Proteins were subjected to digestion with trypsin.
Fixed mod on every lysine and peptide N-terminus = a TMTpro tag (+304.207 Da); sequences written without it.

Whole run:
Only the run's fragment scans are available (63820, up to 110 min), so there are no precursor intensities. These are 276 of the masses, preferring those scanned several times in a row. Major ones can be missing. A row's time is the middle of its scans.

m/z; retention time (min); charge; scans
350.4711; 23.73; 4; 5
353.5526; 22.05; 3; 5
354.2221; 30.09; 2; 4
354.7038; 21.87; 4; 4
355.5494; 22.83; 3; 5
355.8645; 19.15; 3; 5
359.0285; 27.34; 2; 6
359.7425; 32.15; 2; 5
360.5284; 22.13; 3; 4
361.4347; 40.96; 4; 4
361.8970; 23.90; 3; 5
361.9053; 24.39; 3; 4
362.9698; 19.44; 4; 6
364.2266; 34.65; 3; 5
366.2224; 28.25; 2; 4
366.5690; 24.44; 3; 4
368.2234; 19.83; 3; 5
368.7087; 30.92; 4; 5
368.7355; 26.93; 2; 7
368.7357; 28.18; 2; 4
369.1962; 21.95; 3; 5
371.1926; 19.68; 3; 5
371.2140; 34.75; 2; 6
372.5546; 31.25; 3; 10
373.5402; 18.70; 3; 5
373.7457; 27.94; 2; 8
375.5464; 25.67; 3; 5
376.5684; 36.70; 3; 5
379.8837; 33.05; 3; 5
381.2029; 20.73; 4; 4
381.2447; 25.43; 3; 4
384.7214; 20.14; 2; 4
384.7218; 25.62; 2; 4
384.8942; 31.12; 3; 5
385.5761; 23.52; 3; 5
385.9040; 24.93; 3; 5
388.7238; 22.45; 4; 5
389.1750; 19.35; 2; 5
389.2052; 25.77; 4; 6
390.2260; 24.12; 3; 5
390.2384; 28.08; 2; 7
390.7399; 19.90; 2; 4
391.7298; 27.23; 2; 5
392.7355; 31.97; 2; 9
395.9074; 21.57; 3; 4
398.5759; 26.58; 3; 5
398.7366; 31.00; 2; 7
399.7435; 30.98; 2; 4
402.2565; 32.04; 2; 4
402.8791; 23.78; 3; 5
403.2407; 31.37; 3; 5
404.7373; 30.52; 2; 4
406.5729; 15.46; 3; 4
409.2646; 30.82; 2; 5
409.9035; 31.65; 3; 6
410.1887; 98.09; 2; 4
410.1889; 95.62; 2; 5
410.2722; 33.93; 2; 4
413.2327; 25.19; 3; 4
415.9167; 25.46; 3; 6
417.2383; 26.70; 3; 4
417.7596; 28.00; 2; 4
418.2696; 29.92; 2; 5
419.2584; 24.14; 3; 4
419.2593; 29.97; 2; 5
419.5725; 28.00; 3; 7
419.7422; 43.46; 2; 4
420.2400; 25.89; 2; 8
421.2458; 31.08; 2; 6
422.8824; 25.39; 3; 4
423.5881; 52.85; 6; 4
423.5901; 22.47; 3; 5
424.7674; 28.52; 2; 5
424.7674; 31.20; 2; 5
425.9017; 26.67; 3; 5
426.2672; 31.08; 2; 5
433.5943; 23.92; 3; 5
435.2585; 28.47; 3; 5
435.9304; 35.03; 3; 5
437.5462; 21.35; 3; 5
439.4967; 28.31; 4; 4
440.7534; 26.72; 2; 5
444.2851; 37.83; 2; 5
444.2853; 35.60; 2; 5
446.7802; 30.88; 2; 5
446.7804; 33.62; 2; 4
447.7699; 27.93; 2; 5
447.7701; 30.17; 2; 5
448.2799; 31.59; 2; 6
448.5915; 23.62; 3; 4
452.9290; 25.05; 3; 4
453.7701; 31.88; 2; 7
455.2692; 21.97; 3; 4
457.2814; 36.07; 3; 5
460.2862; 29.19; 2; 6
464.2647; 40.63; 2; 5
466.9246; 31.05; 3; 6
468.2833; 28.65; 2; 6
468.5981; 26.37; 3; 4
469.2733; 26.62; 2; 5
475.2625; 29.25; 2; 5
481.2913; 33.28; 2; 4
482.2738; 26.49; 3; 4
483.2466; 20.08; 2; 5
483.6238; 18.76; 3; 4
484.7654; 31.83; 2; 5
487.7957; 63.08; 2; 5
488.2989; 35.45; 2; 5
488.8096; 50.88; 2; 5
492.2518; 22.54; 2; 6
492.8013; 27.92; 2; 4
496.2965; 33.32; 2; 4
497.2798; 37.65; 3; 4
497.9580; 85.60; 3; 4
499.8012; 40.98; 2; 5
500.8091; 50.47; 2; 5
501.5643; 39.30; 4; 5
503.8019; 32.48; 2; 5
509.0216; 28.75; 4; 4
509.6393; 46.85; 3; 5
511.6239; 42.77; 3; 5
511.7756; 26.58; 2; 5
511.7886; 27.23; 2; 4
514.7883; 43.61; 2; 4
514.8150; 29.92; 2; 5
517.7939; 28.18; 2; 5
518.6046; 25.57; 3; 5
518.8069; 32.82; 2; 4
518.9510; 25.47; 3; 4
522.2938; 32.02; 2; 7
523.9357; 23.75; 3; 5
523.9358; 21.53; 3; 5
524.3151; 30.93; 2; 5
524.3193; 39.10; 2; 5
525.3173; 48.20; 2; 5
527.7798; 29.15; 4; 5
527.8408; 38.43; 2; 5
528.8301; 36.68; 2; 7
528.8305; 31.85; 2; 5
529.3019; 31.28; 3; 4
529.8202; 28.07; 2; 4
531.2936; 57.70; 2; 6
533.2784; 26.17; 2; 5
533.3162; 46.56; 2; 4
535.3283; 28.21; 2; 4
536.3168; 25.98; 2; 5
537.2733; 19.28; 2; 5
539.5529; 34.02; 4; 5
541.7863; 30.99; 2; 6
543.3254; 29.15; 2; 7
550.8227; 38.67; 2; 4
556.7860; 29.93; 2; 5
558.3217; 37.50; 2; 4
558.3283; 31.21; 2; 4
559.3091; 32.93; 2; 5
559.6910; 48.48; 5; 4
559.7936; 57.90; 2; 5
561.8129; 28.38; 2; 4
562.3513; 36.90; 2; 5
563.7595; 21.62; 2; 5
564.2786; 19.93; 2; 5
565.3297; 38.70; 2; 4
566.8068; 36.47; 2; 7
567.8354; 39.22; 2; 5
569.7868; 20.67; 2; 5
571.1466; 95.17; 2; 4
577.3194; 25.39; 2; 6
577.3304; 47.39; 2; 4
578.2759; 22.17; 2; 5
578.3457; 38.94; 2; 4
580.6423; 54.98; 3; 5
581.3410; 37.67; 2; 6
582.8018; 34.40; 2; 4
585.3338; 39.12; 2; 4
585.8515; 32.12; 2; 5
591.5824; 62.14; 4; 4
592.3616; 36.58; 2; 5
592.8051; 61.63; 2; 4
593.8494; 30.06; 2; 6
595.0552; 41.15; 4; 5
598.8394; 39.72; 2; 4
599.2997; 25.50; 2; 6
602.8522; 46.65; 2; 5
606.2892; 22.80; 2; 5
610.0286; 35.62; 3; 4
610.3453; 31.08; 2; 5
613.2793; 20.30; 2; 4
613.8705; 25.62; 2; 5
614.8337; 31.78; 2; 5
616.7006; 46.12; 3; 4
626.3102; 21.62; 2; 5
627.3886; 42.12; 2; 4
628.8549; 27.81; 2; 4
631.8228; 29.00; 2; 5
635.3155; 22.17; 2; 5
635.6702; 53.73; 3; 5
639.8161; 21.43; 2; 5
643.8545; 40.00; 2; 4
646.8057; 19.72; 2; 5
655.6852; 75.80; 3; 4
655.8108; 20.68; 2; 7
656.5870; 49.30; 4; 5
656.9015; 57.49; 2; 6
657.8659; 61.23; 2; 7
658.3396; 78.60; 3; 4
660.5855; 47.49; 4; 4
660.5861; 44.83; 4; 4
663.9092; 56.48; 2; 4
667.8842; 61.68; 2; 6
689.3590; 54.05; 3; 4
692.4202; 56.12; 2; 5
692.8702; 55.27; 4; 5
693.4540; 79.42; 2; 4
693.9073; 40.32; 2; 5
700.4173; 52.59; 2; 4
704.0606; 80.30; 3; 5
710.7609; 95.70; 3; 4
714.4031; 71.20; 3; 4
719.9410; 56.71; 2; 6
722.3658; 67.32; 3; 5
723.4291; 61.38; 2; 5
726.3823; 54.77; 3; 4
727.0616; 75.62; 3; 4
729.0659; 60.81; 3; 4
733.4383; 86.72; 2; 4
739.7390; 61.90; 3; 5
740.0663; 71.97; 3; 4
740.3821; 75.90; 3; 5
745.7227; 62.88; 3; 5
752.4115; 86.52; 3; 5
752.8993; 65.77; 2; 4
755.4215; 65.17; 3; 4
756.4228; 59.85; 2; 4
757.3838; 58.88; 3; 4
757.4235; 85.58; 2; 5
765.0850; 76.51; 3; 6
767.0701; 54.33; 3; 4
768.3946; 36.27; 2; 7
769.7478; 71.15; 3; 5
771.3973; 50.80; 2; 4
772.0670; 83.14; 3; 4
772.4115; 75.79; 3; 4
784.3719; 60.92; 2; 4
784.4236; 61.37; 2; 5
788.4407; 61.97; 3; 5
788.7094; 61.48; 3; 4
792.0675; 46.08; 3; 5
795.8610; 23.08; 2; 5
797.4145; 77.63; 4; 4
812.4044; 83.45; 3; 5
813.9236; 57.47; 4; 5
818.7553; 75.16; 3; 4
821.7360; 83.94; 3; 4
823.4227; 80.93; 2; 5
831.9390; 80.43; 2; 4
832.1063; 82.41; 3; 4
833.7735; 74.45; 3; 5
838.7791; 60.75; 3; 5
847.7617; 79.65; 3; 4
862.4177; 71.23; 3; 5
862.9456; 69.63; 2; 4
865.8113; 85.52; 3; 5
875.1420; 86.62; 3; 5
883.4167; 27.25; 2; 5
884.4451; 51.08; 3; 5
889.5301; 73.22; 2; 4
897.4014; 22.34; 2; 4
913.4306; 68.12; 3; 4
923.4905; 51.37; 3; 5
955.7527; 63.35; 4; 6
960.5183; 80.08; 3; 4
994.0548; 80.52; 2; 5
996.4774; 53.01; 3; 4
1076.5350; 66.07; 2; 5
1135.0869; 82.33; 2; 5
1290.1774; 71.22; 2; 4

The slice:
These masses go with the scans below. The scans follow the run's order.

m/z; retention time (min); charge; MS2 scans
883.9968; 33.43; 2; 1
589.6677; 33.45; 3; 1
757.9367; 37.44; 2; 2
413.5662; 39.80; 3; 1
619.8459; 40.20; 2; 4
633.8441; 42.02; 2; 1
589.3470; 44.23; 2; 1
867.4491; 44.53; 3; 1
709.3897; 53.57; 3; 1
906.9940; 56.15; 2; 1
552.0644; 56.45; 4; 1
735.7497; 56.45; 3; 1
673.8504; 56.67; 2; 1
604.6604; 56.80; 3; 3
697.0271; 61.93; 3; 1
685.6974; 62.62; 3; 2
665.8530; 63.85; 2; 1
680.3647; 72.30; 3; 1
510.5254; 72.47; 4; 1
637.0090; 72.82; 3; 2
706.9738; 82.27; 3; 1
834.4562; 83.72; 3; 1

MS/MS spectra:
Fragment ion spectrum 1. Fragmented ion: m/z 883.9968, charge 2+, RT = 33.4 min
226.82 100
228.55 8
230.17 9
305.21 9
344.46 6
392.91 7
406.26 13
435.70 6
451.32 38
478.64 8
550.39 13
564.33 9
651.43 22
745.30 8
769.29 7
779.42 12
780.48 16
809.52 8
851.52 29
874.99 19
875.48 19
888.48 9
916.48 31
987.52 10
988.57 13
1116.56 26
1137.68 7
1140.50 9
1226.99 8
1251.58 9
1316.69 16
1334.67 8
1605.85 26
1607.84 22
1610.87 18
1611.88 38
Peak identities: 451.32 = y1, 550.39 = y2, 651.43 = y3, 780.48 = y4, 851.52 = y5, 988.57 = y6, 406.26 = b1, 564.33 = b3, 779.42 = b5, 916.48 = b6, 987.52 = b7, 1116.56 = b8, 1316.69 = b10, 888.48 = a6, 874.99 = prec-H2O++, 875.48 = prec-NH3++, 305.21 = intact tag
Potential peptides:
#1 TGTTNHAETVK (prob. 0.99)

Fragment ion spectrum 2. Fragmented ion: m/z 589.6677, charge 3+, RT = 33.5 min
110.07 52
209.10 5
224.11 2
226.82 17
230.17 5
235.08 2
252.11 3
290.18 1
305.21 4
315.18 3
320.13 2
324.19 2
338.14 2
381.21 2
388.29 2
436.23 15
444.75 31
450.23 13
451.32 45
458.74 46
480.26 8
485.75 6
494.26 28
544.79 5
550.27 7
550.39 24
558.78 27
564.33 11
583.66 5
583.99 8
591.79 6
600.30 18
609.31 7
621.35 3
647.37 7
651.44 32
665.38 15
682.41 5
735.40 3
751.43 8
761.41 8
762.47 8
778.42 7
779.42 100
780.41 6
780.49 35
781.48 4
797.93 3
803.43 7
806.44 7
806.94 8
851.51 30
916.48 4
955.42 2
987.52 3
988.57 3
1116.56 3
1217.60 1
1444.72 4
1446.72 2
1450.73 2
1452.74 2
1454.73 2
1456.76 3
The same neutral mass as scan 1, in a different charge state and at about the same time. Shared peaks include that scan's b6, b7, b8, y1, y2, y3, y5 and y6.
Peak identities: 451.32 = y1, 550.39 = y2, 651.44 = y3, 851.51 = y5, 988.57 = y6, 564.33 = b3, 665.38 = b4, 779.42 = b5, 916.48 = b6, 458.74 = b6++, 987.52 = b7, 494.26 = b7++, 1116.56 = b8, 558.78 = b8++, 1217.60 = b9, 609.31 = b9++, 762.47 = y4-H2O, 647.37 = b4-H2O, 761.41 = b5-H2O, 450.23 = b6-NH3++, 485.75 = b7-NH3++, 550.27 = b8-NH3++, 600.30 = b9-H2O++, 751.43 = a5, 583.66 = prec-H2O+++, 583.99 = prec-NH3+++, 209.10 = HA internal, 224.11 = NH-CO internal, 252.11 = NH internal, 320.13 = HAE-H2O internal, 338.14 = HAE internal, 110.07 = H immonium, 305.21 = intact tag
Potential peptides:
#1 TGTTNHAETVK (prob. 0.99)

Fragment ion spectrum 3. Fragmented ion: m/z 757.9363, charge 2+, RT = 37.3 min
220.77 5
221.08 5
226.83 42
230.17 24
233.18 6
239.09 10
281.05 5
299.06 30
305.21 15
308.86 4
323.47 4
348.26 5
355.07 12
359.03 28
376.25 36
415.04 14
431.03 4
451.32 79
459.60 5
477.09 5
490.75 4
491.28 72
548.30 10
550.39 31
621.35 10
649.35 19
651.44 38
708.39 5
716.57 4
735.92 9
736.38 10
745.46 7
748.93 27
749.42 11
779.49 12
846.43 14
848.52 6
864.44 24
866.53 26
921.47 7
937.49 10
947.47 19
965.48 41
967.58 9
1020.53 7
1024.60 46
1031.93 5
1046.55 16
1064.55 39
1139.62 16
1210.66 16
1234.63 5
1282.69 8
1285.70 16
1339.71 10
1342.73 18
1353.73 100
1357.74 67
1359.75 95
Peak identities: 451.32 = y1, 550.39 = y2, 651.44 = y3, 779.49 = y4, 866.53 = y5, 967.58 = y6, 1024.60 = y7, 1139.62 = y8, 376.25 = b1, 491.28 = b2, 548.30 = b3, 649.35 = b4, 736.38 = b5, 864.44 = b6, 965.48 = b7, 1064.55 = b8, 848.52 = y5-H2O, 846.43 = b6-H2O, 947.47 = b7-H2O, 1046.55 = b8-H2O, 348.26 = a1, 621.35 = a4, 937.49 = a7, 748.93 = prec-H2O++, 749.42 = prec-NH3++, 305.21 = intact tag
Potential peptides:
#1 AN(deam)GTSQTVK (prob. 0.99)

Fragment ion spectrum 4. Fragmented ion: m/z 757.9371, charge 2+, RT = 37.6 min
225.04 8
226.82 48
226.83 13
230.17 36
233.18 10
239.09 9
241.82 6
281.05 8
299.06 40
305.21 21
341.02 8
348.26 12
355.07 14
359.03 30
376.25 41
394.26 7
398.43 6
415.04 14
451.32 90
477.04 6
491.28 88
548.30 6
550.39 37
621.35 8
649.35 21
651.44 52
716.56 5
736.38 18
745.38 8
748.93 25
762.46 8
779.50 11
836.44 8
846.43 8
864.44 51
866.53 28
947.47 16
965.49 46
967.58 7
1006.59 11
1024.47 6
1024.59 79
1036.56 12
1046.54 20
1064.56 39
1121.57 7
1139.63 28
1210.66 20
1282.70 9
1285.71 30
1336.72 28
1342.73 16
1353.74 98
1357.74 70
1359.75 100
Same precursor as scan 3 and at about the same time. Shared peaks include that scan's y1, y2, y3, y4, y5, y6, y7 and y8.
Peak identities: 451.32 = y1, 550.39 = y2, 651.44 = y3, 779.50 = y4, 866.53 = y5, 967.58 = y6, 1024.59 = y7, 1139.63 = y8, 376.25 = b1, 491.28 = b2, 548.30 = b3, 649.35 = b4, 736.38 = b5, 864.44 = b6, 965.49 = b7, 1064.56 = b8, 762.46 = y4-NH3, 1006.59 = y7-H2O, 846.43 = b6-H2O, 947.47 = b7-H2O, 1046.54 = b8-H2O, 348.26 = a1, 621.35 = a4, 836.44 = a6, 1036.56 = a8, 748.93 = prec-H2O++, 305.21 = intact tag
Potential peptides:
#1 AN(deam)GTSQTVK (prob. 0.99)

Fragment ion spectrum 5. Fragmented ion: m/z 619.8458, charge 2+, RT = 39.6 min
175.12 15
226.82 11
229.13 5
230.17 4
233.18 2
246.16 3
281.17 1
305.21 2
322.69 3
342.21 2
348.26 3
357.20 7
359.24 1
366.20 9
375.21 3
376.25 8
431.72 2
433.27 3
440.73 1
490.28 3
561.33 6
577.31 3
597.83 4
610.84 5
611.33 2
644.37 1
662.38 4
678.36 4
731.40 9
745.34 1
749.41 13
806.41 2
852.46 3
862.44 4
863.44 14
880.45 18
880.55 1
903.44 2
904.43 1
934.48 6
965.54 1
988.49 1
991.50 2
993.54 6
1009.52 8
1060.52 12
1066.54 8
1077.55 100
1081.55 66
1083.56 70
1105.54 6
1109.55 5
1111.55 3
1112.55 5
Peak identities: 175.12 = y1, 246.16 = y2, 359.24 = y3, 490.28 = y4, 577.31 = y5, 678.36 = y6, 806.41 = y7, 863.44 = y8, 376.25 = b1, 433.27 = b2, 561.33 = b3, 662.38 = b4, 749.41 = b5, 880.45 = b6, 993.54 = b7, 229.13 = y2-NH3, 342.21 = y3-NH3, 644.37 = b4-H2O, 731.40 = b5-H2O, 862.44 = b6-H2O, 348.26 = a1, 852.46 = a6, 965.54 = a7, 610.84 = prec-H2O++, 611.33 = prec-NH3++, 305.21 = intact tag
Potential peptides:
#1 AGQTSMIAR (prob. 0.99)

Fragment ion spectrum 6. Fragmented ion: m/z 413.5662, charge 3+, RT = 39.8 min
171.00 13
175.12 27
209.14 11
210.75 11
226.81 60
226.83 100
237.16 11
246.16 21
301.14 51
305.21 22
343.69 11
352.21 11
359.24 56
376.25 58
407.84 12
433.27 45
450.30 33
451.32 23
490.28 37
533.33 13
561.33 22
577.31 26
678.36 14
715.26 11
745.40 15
The same neutral mass as scan 5, at another charge and at about the same time. Recurring here: that scan's b2, b3, y1, y2, y3, y4, y5 and y6.
Peak identities: 175.12 = y1, 246.16 = y2, 359.24 = y3, 490.28 = y4, 577.31 = y5, 678.36 = y6, 376.25 = b1, 433.27 = b2, 561.33 = b3, 533.33 = a3, 305.21 = intact tag
Potential peptides:
#1 AGQTSMIAR (prob. 0.99)

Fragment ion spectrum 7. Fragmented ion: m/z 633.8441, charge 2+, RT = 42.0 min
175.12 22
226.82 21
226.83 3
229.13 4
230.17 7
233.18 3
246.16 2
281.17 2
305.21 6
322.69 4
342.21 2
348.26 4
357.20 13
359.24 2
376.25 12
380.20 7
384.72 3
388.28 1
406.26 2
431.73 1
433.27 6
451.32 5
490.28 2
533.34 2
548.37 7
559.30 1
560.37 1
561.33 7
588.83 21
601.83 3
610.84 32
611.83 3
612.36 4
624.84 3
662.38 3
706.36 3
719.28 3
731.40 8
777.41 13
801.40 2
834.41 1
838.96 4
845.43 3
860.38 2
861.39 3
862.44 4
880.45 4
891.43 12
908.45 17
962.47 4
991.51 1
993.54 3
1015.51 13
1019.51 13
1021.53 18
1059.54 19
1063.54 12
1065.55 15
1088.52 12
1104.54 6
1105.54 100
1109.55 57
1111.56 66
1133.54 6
Against scan 5, the neutral mass is about 28.00 Da heavier. The peaks in common include scan 5's b1, b2, b3, b4, y1, y2, y3 and y4. Moved by the same mass: scan 5's b5 to 777.41, b6 to 908.45, b7 to 1021.53, y6 to 706.36, y7 to 834.41.
Peak identities: 175.12 = y1, 246.16 = y2, 359.24 = y3, 490.28 = y4, 706.36 = y6, 834.41 = y7, 891.43 = y8, 376.25 = b1, 433.27 = b2, 561.33 = b3, 662.38 = b4, 777.41 = b5, 908.45 = b6, 1021.53 = b7, 229.13 = y2-NH3, 342.21 = y3-NH3, 348.26 = a1, 533.34 = a3, 880.45 = a6, 993.54 = a7, 624.84 = prec-H2O++, 305.21 = intact tag
Potential peptides:
#1 AGQTS(fo)MIAR (prob. 0.80)
#2 AGQT(fo)SMIAR (prob. 0.10)
Localization is not certain.

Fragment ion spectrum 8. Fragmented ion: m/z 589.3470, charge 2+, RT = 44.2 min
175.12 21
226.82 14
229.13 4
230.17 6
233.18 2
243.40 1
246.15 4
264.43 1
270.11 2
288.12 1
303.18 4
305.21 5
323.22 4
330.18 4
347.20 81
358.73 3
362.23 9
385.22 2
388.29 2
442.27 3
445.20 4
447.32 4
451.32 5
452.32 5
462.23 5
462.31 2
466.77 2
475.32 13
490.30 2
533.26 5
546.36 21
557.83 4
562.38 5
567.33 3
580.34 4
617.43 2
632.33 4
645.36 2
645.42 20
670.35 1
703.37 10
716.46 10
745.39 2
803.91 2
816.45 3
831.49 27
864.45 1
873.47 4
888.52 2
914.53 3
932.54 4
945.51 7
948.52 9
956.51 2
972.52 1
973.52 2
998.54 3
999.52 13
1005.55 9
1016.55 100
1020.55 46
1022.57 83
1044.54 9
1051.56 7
Peak identities: 175.12 = y1, 246.15 = y2, 347.20 = y3, 462.23 = y4, 533.26 = y5, 632.33 = y6, 703.37 = y7, 816.45 = y8, 362.23 = b1, 475.32 = b2, 546.36 = b3, 645.42 = b4, 716.46 = b5, 831.49 = b6, 932.54 = b7, 229.13 = y2-NH3, 330.18 = y3-NH3, 445.20 = y4-NH3, 914.53 = b7-H2O, 447.32 = a2, 617.43 = a4, 580.34 = prec-H2O++, 270.11 = ADT-H2O internal, 288.12 = ADT internal, 305.21 = intact tag
Potential peptides:
#1 GIAVADTAR (prob. 0.99)

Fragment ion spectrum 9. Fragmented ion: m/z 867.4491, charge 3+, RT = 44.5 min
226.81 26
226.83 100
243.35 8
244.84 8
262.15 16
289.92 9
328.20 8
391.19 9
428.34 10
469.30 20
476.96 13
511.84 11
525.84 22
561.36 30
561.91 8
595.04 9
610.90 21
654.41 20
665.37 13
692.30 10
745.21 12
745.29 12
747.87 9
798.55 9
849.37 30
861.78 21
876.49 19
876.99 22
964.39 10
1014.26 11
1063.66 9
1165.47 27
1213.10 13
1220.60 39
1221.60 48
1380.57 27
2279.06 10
Peak identities: 262.15 = y2, 391.19 = y3, 849.37 = y8, 964.39 = y9, 1165.47 = y11, 1380.57 = y13, 469.30 = b3++, 525.84 = b4++, 561.36 = b5++, 610.90 = b6++, 654.41 = b7++, 876.49 = b11++, 861.78 = prec-NH3+++, 876.99 = b11++ isotope
Potential peptides:
#1 AKELAVSQSNDASGNEESR (prob. 0.99)

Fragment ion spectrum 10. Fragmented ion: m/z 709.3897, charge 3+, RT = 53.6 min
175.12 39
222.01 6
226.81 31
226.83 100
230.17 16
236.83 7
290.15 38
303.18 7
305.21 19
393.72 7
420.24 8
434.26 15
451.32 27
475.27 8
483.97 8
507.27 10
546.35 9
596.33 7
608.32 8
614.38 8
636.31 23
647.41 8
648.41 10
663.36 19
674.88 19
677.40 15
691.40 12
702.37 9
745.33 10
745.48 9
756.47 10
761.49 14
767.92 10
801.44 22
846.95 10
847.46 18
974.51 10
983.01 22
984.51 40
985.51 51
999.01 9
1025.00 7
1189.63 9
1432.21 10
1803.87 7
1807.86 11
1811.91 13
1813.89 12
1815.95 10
Peak identities: 175.12 = y1, 303.18 = y3, 702.37 = y6, 801.44 = y7, 674.88 = y9++, 767.92 = y11++, 846.95 = y13++, 434.26 = b1, 663.36 = b4, 305.21 = intact tag, 847.46 = y13++ isotope
Potential peptides:
#1 ESAADKDVVWNGAR (prob. 0.99)

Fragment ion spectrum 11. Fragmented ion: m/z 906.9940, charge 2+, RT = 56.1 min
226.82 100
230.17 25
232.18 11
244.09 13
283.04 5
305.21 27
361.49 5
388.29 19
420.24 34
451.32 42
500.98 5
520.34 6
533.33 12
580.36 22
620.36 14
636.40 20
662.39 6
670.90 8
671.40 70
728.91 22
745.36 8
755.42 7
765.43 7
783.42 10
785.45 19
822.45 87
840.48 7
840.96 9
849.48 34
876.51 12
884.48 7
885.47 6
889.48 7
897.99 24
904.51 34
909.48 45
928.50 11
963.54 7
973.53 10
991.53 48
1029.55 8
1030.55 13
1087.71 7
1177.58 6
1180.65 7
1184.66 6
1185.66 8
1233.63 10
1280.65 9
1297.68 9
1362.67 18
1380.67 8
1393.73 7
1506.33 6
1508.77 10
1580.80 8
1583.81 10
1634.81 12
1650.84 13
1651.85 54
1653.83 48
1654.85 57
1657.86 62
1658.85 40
Peak identities: 451.32 = y1, 636.40 = y3, 765.43 = y4, 928.50 = y5, 1029.55 = y6, 420.24 = b1, 533.33 = b2, 620.36 = b3, 783.42 = b4, 884.48 = b5, 755.42 = a4, 897.99 = prec-NH3++, 305.21 = intact tag, 1030.55 = y6 isotope
Potential peptides:
#1 DLSYTYEGQK via the M+1 peak (prob. 0.90)

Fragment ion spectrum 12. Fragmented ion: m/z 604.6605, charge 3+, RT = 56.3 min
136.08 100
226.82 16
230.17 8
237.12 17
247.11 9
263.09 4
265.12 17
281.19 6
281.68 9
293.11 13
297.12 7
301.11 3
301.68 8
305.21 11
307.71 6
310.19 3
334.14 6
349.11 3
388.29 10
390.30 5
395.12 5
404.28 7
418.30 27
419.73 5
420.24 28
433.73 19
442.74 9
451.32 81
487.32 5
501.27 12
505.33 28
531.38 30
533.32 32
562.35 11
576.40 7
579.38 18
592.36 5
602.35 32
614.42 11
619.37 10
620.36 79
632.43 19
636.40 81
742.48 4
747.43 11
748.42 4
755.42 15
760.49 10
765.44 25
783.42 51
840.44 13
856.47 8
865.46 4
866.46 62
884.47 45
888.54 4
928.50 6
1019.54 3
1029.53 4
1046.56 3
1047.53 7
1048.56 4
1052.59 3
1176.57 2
Peak identities: 451.32 = y1, 579.38 = y2, 636.40 = y3, 765.44 = y4, 928.50 = y5, 420.24 = b1, 533.32 = b2, 620.36 = b3, 783.42 = b4, 884.47 = b5, 1047.53 = b6, 1176.57 = b7, 562.35 = y2-NH3, 281.68 = y2-NH3++, 619.37 = y3-NH3, 310.19 = y3-NH3++, 747.43 = y4-H2O, 602.35 = b3-H2O, 866.46 = b5-H2O, 505.33 = a2, 592.36 = a3, 755.42 = a4, 856.47 = a5, 1019.54 = a6, 237.12 = YT-CO internal, 247.11 = YT-H2O internal, 265.12 = YT internal, 293.11 = YE internal, 136.08 = Y immonium, 305.21 = intact tag
Potential peptides:
#1 DLSYTYEGQK (prob. 0.99)

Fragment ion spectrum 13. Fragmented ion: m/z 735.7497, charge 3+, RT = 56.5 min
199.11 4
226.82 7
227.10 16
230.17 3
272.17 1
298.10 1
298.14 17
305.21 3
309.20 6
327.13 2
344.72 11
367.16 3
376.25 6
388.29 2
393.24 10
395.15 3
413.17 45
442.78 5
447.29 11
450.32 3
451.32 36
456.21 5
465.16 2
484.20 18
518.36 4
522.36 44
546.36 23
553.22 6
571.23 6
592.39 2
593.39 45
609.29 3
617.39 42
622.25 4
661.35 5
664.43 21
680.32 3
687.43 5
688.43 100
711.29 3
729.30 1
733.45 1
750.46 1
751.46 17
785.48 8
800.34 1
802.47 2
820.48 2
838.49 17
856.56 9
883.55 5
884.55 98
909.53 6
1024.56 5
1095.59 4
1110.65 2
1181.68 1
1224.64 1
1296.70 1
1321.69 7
Peak identities: 451.32 = y1, 522.36 = y2, 593.39 = y3, 664.43 = y4, 751.46 = y5, 838.49 = y6, 909.53 = y7, 1024.56 = y8, 1095.59 = y9, 1224.64 = y10, 1321.69 = y11, 661.35 = y11++, 376.25 = b1, 447.29 = b2, 546.36 = b3, 617.39 = b4, 688.43 = b5, 785.48 = b6, 884.55 = b7, 1110.65 = b9, 1181.68 = b10, 1296.70 = b11, 733.45 = y5-H2O, 820.48 = y6-H2O, 518.36 = a3, 856.56 = a7, 199.11 = PE-CO internal, 227.10 = PE internal, 298.14 = PEA internal, 413.17 = PEAD internal, 484.20 = PEADA internal, 571.23 = PEADAS internal, 609.29 = PVPEAD internal, 305.21 = intact tag
Potential peptides:
#1 AAVAAPVPEADASSAAAK (prob. 0.99)

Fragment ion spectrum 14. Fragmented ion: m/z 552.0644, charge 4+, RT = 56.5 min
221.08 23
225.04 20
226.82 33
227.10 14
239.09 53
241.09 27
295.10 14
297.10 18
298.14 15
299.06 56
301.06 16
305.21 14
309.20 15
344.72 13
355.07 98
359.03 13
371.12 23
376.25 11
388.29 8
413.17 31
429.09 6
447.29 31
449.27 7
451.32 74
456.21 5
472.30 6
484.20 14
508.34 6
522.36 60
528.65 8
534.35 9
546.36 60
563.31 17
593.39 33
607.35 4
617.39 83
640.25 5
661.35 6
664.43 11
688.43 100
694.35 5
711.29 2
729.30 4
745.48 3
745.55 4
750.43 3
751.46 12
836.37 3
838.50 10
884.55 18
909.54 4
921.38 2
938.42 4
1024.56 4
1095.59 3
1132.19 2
The same neutral mass as scan 13, in a different charge state and at about the same time. The peaks in common include scan 13's y3, y4, y5, y6, y7, y8, y9 and y11++.
Peak identities: 451.32 = y1, 522.36 = y2, 593.39 = y3, 664.43 = y4, 751.46 = y5, 838.50 = y6, 909.54 = y7, 1024.56 = y8, 1095.59 = y9, 661.35 = y11++, 376.25 = b1, 447.29 = b2, 546.36 = b3, 617.39 = b4, 688.43 = b5, 884.55 = b7, 227.10 = PE internal, 298.14 = PEA internal, 413.17 = PEAD internal, 484.20 = PEADA internal, 305.21 = intact tag
Potential peptides:
#1 AAVAAPVPEADASSAAAK (prob. 0.99)

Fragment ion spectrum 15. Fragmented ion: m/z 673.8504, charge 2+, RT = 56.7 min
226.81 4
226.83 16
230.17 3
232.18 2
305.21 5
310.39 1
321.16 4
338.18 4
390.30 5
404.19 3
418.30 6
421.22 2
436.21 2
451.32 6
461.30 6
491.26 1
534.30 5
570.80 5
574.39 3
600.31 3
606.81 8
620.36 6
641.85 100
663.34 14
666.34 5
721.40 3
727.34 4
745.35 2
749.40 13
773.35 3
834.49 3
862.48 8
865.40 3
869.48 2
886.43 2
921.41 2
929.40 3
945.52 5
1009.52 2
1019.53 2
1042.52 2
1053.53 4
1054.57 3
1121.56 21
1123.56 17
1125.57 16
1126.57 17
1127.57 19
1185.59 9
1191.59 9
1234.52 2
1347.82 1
Peak identities: 338.18 = y2, 727.34 = y5, 929.40 = y7, 418.30 = b1, 620.36 = b3, 749.40 = b4, 862.48 = b5, 1009.52 = b6, 321.16 = y2-NH3, 421.22 = y3-CH4SO, 534.30 = y4-CH4SO, 663.34 = y5-CH4SO, 865.40 = y7-CH4SO, 945.52 = b6-CH4SO, 390.30 = a1, 721.40 = a4, 834.49 = a5, 641.85 = prec-CH4SO++, 305.21 = intact tag
Potential peptides:
#1 ISDELM(ox)YR (prob. 0.90)

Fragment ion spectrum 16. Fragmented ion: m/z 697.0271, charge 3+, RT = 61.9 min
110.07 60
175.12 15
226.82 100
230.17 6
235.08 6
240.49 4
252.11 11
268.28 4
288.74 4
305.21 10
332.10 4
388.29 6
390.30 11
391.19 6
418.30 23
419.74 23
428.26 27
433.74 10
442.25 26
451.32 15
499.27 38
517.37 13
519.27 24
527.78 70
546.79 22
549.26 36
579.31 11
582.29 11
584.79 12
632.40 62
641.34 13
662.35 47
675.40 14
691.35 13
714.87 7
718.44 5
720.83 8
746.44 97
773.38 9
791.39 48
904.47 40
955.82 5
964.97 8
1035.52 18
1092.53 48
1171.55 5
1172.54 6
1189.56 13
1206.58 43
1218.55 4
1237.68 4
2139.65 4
Peak identities: 175.12 = y1, 391.19 = y3, 549.26 = y5, 662.35 = y6, 791.39 = y7, 904.47 = y8, 1035.52 = y9, 1092.53 = y10, 1206.58 = y11, 418.30 = b1, 517.37 = b2, 632.40 = b3, 746.44 = b4, 442.25 = b5++, 499.27 = b6++, 527.78 = b7++, 773.38 = y7-H2O, 1189.56 = y11-NH3, 720.83 = y13-NH3++, 433.74 = b5-NH3++, 519.27 = b7-NH3++, 584.79 = b8-NH3++, 641.34 = b9-NH3++, 390.30 = a1, 718.44 = a4, 691.35 = prec-NH3+++, 252.11 = NH internal, 110.07 = H immonium, 305.21 = intact tag
Potential peptides:
#1 IVDNHNGMLELGTSER (prob. 0.99)

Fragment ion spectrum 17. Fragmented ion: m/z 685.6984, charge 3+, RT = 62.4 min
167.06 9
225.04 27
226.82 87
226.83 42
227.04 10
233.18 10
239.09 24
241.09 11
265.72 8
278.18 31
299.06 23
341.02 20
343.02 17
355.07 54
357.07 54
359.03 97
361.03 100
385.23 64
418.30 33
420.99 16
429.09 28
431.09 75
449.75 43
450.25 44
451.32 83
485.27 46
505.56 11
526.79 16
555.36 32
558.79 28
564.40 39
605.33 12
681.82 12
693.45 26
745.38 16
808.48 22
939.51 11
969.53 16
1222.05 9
Peak identities: 451.32 = y1, 564.40 = y2, 693.45 = y3, 808.48 = y4, 939.51 = y5, 418.30 = b1, 555.36 = b2, 278.18 = b2++, 385.23 = b4++, 449.75 = b5++, 969.53 = b6, 485.27 = b6++, 558.79 = b7++, 681.82 = b9++, 450.25 = b5++ isotope
Potential peptides:
#1 LHVDEAM(ox)MDEIK (prob. 0.95)

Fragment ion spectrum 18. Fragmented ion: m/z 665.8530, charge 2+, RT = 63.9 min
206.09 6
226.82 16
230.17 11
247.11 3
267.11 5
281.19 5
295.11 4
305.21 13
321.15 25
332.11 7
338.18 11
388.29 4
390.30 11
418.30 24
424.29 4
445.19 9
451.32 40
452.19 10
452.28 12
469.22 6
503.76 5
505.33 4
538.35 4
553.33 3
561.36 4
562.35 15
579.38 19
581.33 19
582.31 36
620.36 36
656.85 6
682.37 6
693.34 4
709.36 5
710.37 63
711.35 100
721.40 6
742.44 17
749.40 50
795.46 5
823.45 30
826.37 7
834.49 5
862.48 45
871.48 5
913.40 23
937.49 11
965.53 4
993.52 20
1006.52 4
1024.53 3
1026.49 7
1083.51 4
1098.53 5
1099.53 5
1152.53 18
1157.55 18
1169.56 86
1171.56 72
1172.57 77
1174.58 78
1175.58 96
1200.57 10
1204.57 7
Against scan 15, this peptide measures about 15.99 Da lighter. The peaks in common include that scan's b1, b3, b4, b5 and y2. Moved by the same mass: that scan's b6 to 993.52, y5 to 711.35, y7 to 913.40.
Peak identities: 338.18 = y2, 469.22 = y3, 582.31 = y4, 711.35 = y5, 826.37 = y6, 913.40 = y7, 418.30 = b1, 505.33 = b2, 620.36 = b3, 749.40 = b4, 862.48 = b5, 993.52 = b6, 321.15 = y2-NH3, 452.19 = y3-NH3, 693.34 = y5-H2O, 390.30 = a1, 721.40 = a4, 834.49 = a5, 965.53 = a6, 656.85 = prec-H2O++, 332.11 = SDE internal, 445.19 = SDEL internal, 305.21 = intact tag
Potential peptides:
#1 ISDELMYR (prob. 0.99)
Likely interfering peptide: FEELNSTEYQK/3 at m/z 666.02, with 451.32 = y1, 579.38 = y2, 581.33 = b2, 710.37 = b3, 742.44 = y3, 823.45 = b4, 871.48 = y4, 937.49 = b5, 1024.53 = b6

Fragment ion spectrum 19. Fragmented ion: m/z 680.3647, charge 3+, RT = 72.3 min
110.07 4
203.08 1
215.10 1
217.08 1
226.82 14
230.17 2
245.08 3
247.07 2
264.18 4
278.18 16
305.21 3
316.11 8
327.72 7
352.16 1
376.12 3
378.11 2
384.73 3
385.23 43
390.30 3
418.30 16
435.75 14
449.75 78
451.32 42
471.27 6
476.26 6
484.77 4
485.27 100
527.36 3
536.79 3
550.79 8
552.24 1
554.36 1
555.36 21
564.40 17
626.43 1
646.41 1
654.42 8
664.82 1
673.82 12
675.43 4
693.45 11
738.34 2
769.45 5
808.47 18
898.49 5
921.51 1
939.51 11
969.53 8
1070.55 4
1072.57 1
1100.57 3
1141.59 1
Compared with scan 17, the neutral mass is about 16.00 Da lighter. Recurring here: scan 17's b5++, b6, b6++, y1, y2, y3, y4 and y5. Shifted by that mass, divided by the ion's charge: scan 17's b7++ to 550.79, b9++ to 673.82.
Peak identities: 451.32 = y1, 564.40 = y2, 693.45 = y3, 808.47 = y4, 939.51 = y5, 1070.55 = y6, 1141.59 = y7, 418.30 = b1, 555.36 = b2, 278.18 = b2++, 654.42 = b3, 327.72 = b3++, 769.45 = b4, 385.23 = b4++, 898.49 = b5, 449.75 = b5++, 969.53 = b6, 485.27 = b6++, 1100.57 = b7, 550.79 = b7++, 673.82 = b9++, 738.34 = b10++, 675.43 = y3-H2O, 921.51 = y5-H2O, 476.26 = b6-H2O++, 664.82 = b9-H2O++, 390.30 = a1, 527.36 = a2, 626.43 = a3, 1072.57 = a7, 203.08 = AM internal, 215.10 = VD internal, 217.08 = DE-CO internal, 245.08 = DE internal, 247.07 = MD internal, 316.11 = DEA internal, 352.16 = HVD internal, 376.12 = MDE internal, 378.11 = MMD internal, 110.07 = H immonium, 305.21 = intact tag
Potential peptides:
#1 LHVDEAMMDEIK (prob. 0.99)

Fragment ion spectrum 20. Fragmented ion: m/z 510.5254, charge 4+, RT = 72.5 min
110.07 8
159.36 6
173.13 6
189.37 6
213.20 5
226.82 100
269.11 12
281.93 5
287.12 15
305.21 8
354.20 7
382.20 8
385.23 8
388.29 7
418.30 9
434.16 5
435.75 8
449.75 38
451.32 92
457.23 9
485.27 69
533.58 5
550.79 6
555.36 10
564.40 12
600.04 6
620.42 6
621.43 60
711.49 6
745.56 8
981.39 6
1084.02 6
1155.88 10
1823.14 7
The same neutral mass as scan 19, in a different charge state and at about the same time. Recurring here: scan 19's b1, b2, b4++, b5++, b6++, b7++, y1 and y2.
Peak identities: 451.32 = y1, 564.40 = y2, 418.30 = b1, 555.36 = b2, 385.23 = b4++, 449.75 = b5++, 485.27 = b6++, 550.79 = b7++, 110.07 = H immonium, 305.21 = intact tag
Potential peptides:
#1 LHVDEAMMDEIK (prob. 0.99)

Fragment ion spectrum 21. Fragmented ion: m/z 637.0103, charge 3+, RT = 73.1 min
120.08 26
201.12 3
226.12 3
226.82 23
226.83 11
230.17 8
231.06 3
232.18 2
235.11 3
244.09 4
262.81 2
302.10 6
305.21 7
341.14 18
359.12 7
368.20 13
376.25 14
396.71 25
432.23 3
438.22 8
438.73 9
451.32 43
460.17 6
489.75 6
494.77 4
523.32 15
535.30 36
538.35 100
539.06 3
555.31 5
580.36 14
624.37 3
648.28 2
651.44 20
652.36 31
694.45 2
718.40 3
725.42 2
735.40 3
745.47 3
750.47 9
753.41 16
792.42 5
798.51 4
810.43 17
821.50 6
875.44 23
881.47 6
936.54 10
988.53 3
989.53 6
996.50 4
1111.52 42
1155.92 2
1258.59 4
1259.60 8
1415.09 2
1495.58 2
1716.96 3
Peak identities: 451.32 = y1, 538.35 = y2, 651.44 = y3, 798.51 = y4, 376.25 = b1, 523.32 = b2, 652.36 = b3, 753.41 = b4, 810.43 = b5, 881.47 = b6, 996.50 = b7, 1111.52 = b8, 1258.59 = b9, 735.40 = b4-H2O, 792.42 = b5-H2O, 624.37 = a3, 201.12 = IS internal, 231.06 = DD internal, 244.09 = GAD internal, 302.10 = ADD internal, 359.12 = GADD internal, 120.08 = F immonium, 305.21 = intact tag
Potential peptides:
#1 AFETGADDFISK (prob. 0.99)

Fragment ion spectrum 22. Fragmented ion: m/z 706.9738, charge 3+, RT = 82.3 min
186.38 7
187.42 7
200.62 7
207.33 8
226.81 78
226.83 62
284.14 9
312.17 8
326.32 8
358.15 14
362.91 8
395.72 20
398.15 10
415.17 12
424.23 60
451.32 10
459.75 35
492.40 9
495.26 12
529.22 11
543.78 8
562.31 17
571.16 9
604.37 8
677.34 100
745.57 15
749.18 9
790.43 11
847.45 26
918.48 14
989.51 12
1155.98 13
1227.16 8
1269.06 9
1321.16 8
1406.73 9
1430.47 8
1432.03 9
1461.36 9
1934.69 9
Peak identities: 562.31 = b3, 677.34 = b4, 790.43 = b5, 847.45 = b6, 918.48 = b7, 989.51 = b8
Potential peptides:
#1 DAADLGAAGGMGGMGGMGGMM (prob. 0.90)

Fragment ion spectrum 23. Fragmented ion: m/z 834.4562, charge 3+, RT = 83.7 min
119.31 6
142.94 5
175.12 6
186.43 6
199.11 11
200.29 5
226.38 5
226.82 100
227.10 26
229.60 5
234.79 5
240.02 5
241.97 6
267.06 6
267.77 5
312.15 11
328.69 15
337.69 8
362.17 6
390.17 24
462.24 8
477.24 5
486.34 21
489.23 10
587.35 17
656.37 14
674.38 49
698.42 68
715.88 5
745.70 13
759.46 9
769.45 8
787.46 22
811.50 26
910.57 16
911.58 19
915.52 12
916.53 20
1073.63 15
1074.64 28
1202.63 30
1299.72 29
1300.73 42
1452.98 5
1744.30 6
Peak identities: 175.12 = y1, 486.34 = y4, 698.42 = y6, 811.50 = y7, 910.57 = y8, 1073.63 = y9, 1299.72 = y11, 587.35 = b3, 674.38 = b4, 787.46 = b5, 915.52 = b6, 1202.63 = b9, 656.37 = b4-H2O, 769.45 = b5-H2O, 759.46 = a5, 199.11 = EP-CO internal, 227.10 = EP internal, 312.15 = PDV internal, 390.17 = PEY internal, 911.58 = y8 isotope, 1300.73 = y11 isotope
Potential peptides:
#1 PGQSIQTGEPEYVIPDVLVR (prob. 0.99)

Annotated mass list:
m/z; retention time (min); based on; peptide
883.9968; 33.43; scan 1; TGTTNHAETVK
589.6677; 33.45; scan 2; TGTTNHAETVK
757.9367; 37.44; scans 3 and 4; AN(deam)GTSQTVK
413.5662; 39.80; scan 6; AGQTSMIAR
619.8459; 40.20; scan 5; AGQTSMIAR
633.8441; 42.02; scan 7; AGQTS(fo)MIAR (site uncertain)
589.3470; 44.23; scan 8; GIAVADTAR
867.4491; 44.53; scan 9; AKELAVSQSNDASGNEESR
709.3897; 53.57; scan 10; ESAADKDVVWNGAR
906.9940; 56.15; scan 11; DLSYTYEGQK via the M+1 peak
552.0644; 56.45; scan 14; AAVAAPVPEADASSAAAK
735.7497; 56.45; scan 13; AAVAAPVPEADASSAAAK
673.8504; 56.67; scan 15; ISDELM(ox)YR
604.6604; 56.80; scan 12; DLSYTYEGQK
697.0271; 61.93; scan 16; IVDNHNGMLELGTSER
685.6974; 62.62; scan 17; LHVDEAM(ox)MDEIK
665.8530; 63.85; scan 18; ISDELMYR
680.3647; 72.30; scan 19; LHVDEAMMDEIK
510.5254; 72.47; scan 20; LHVDEAMMDEIK
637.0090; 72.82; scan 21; AFETGADDFISK
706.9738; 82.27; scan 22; DAADLGAAGGMGGMGGMGGMM
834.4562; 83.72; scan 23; PGQSIQTGEPEYVIPDVLVR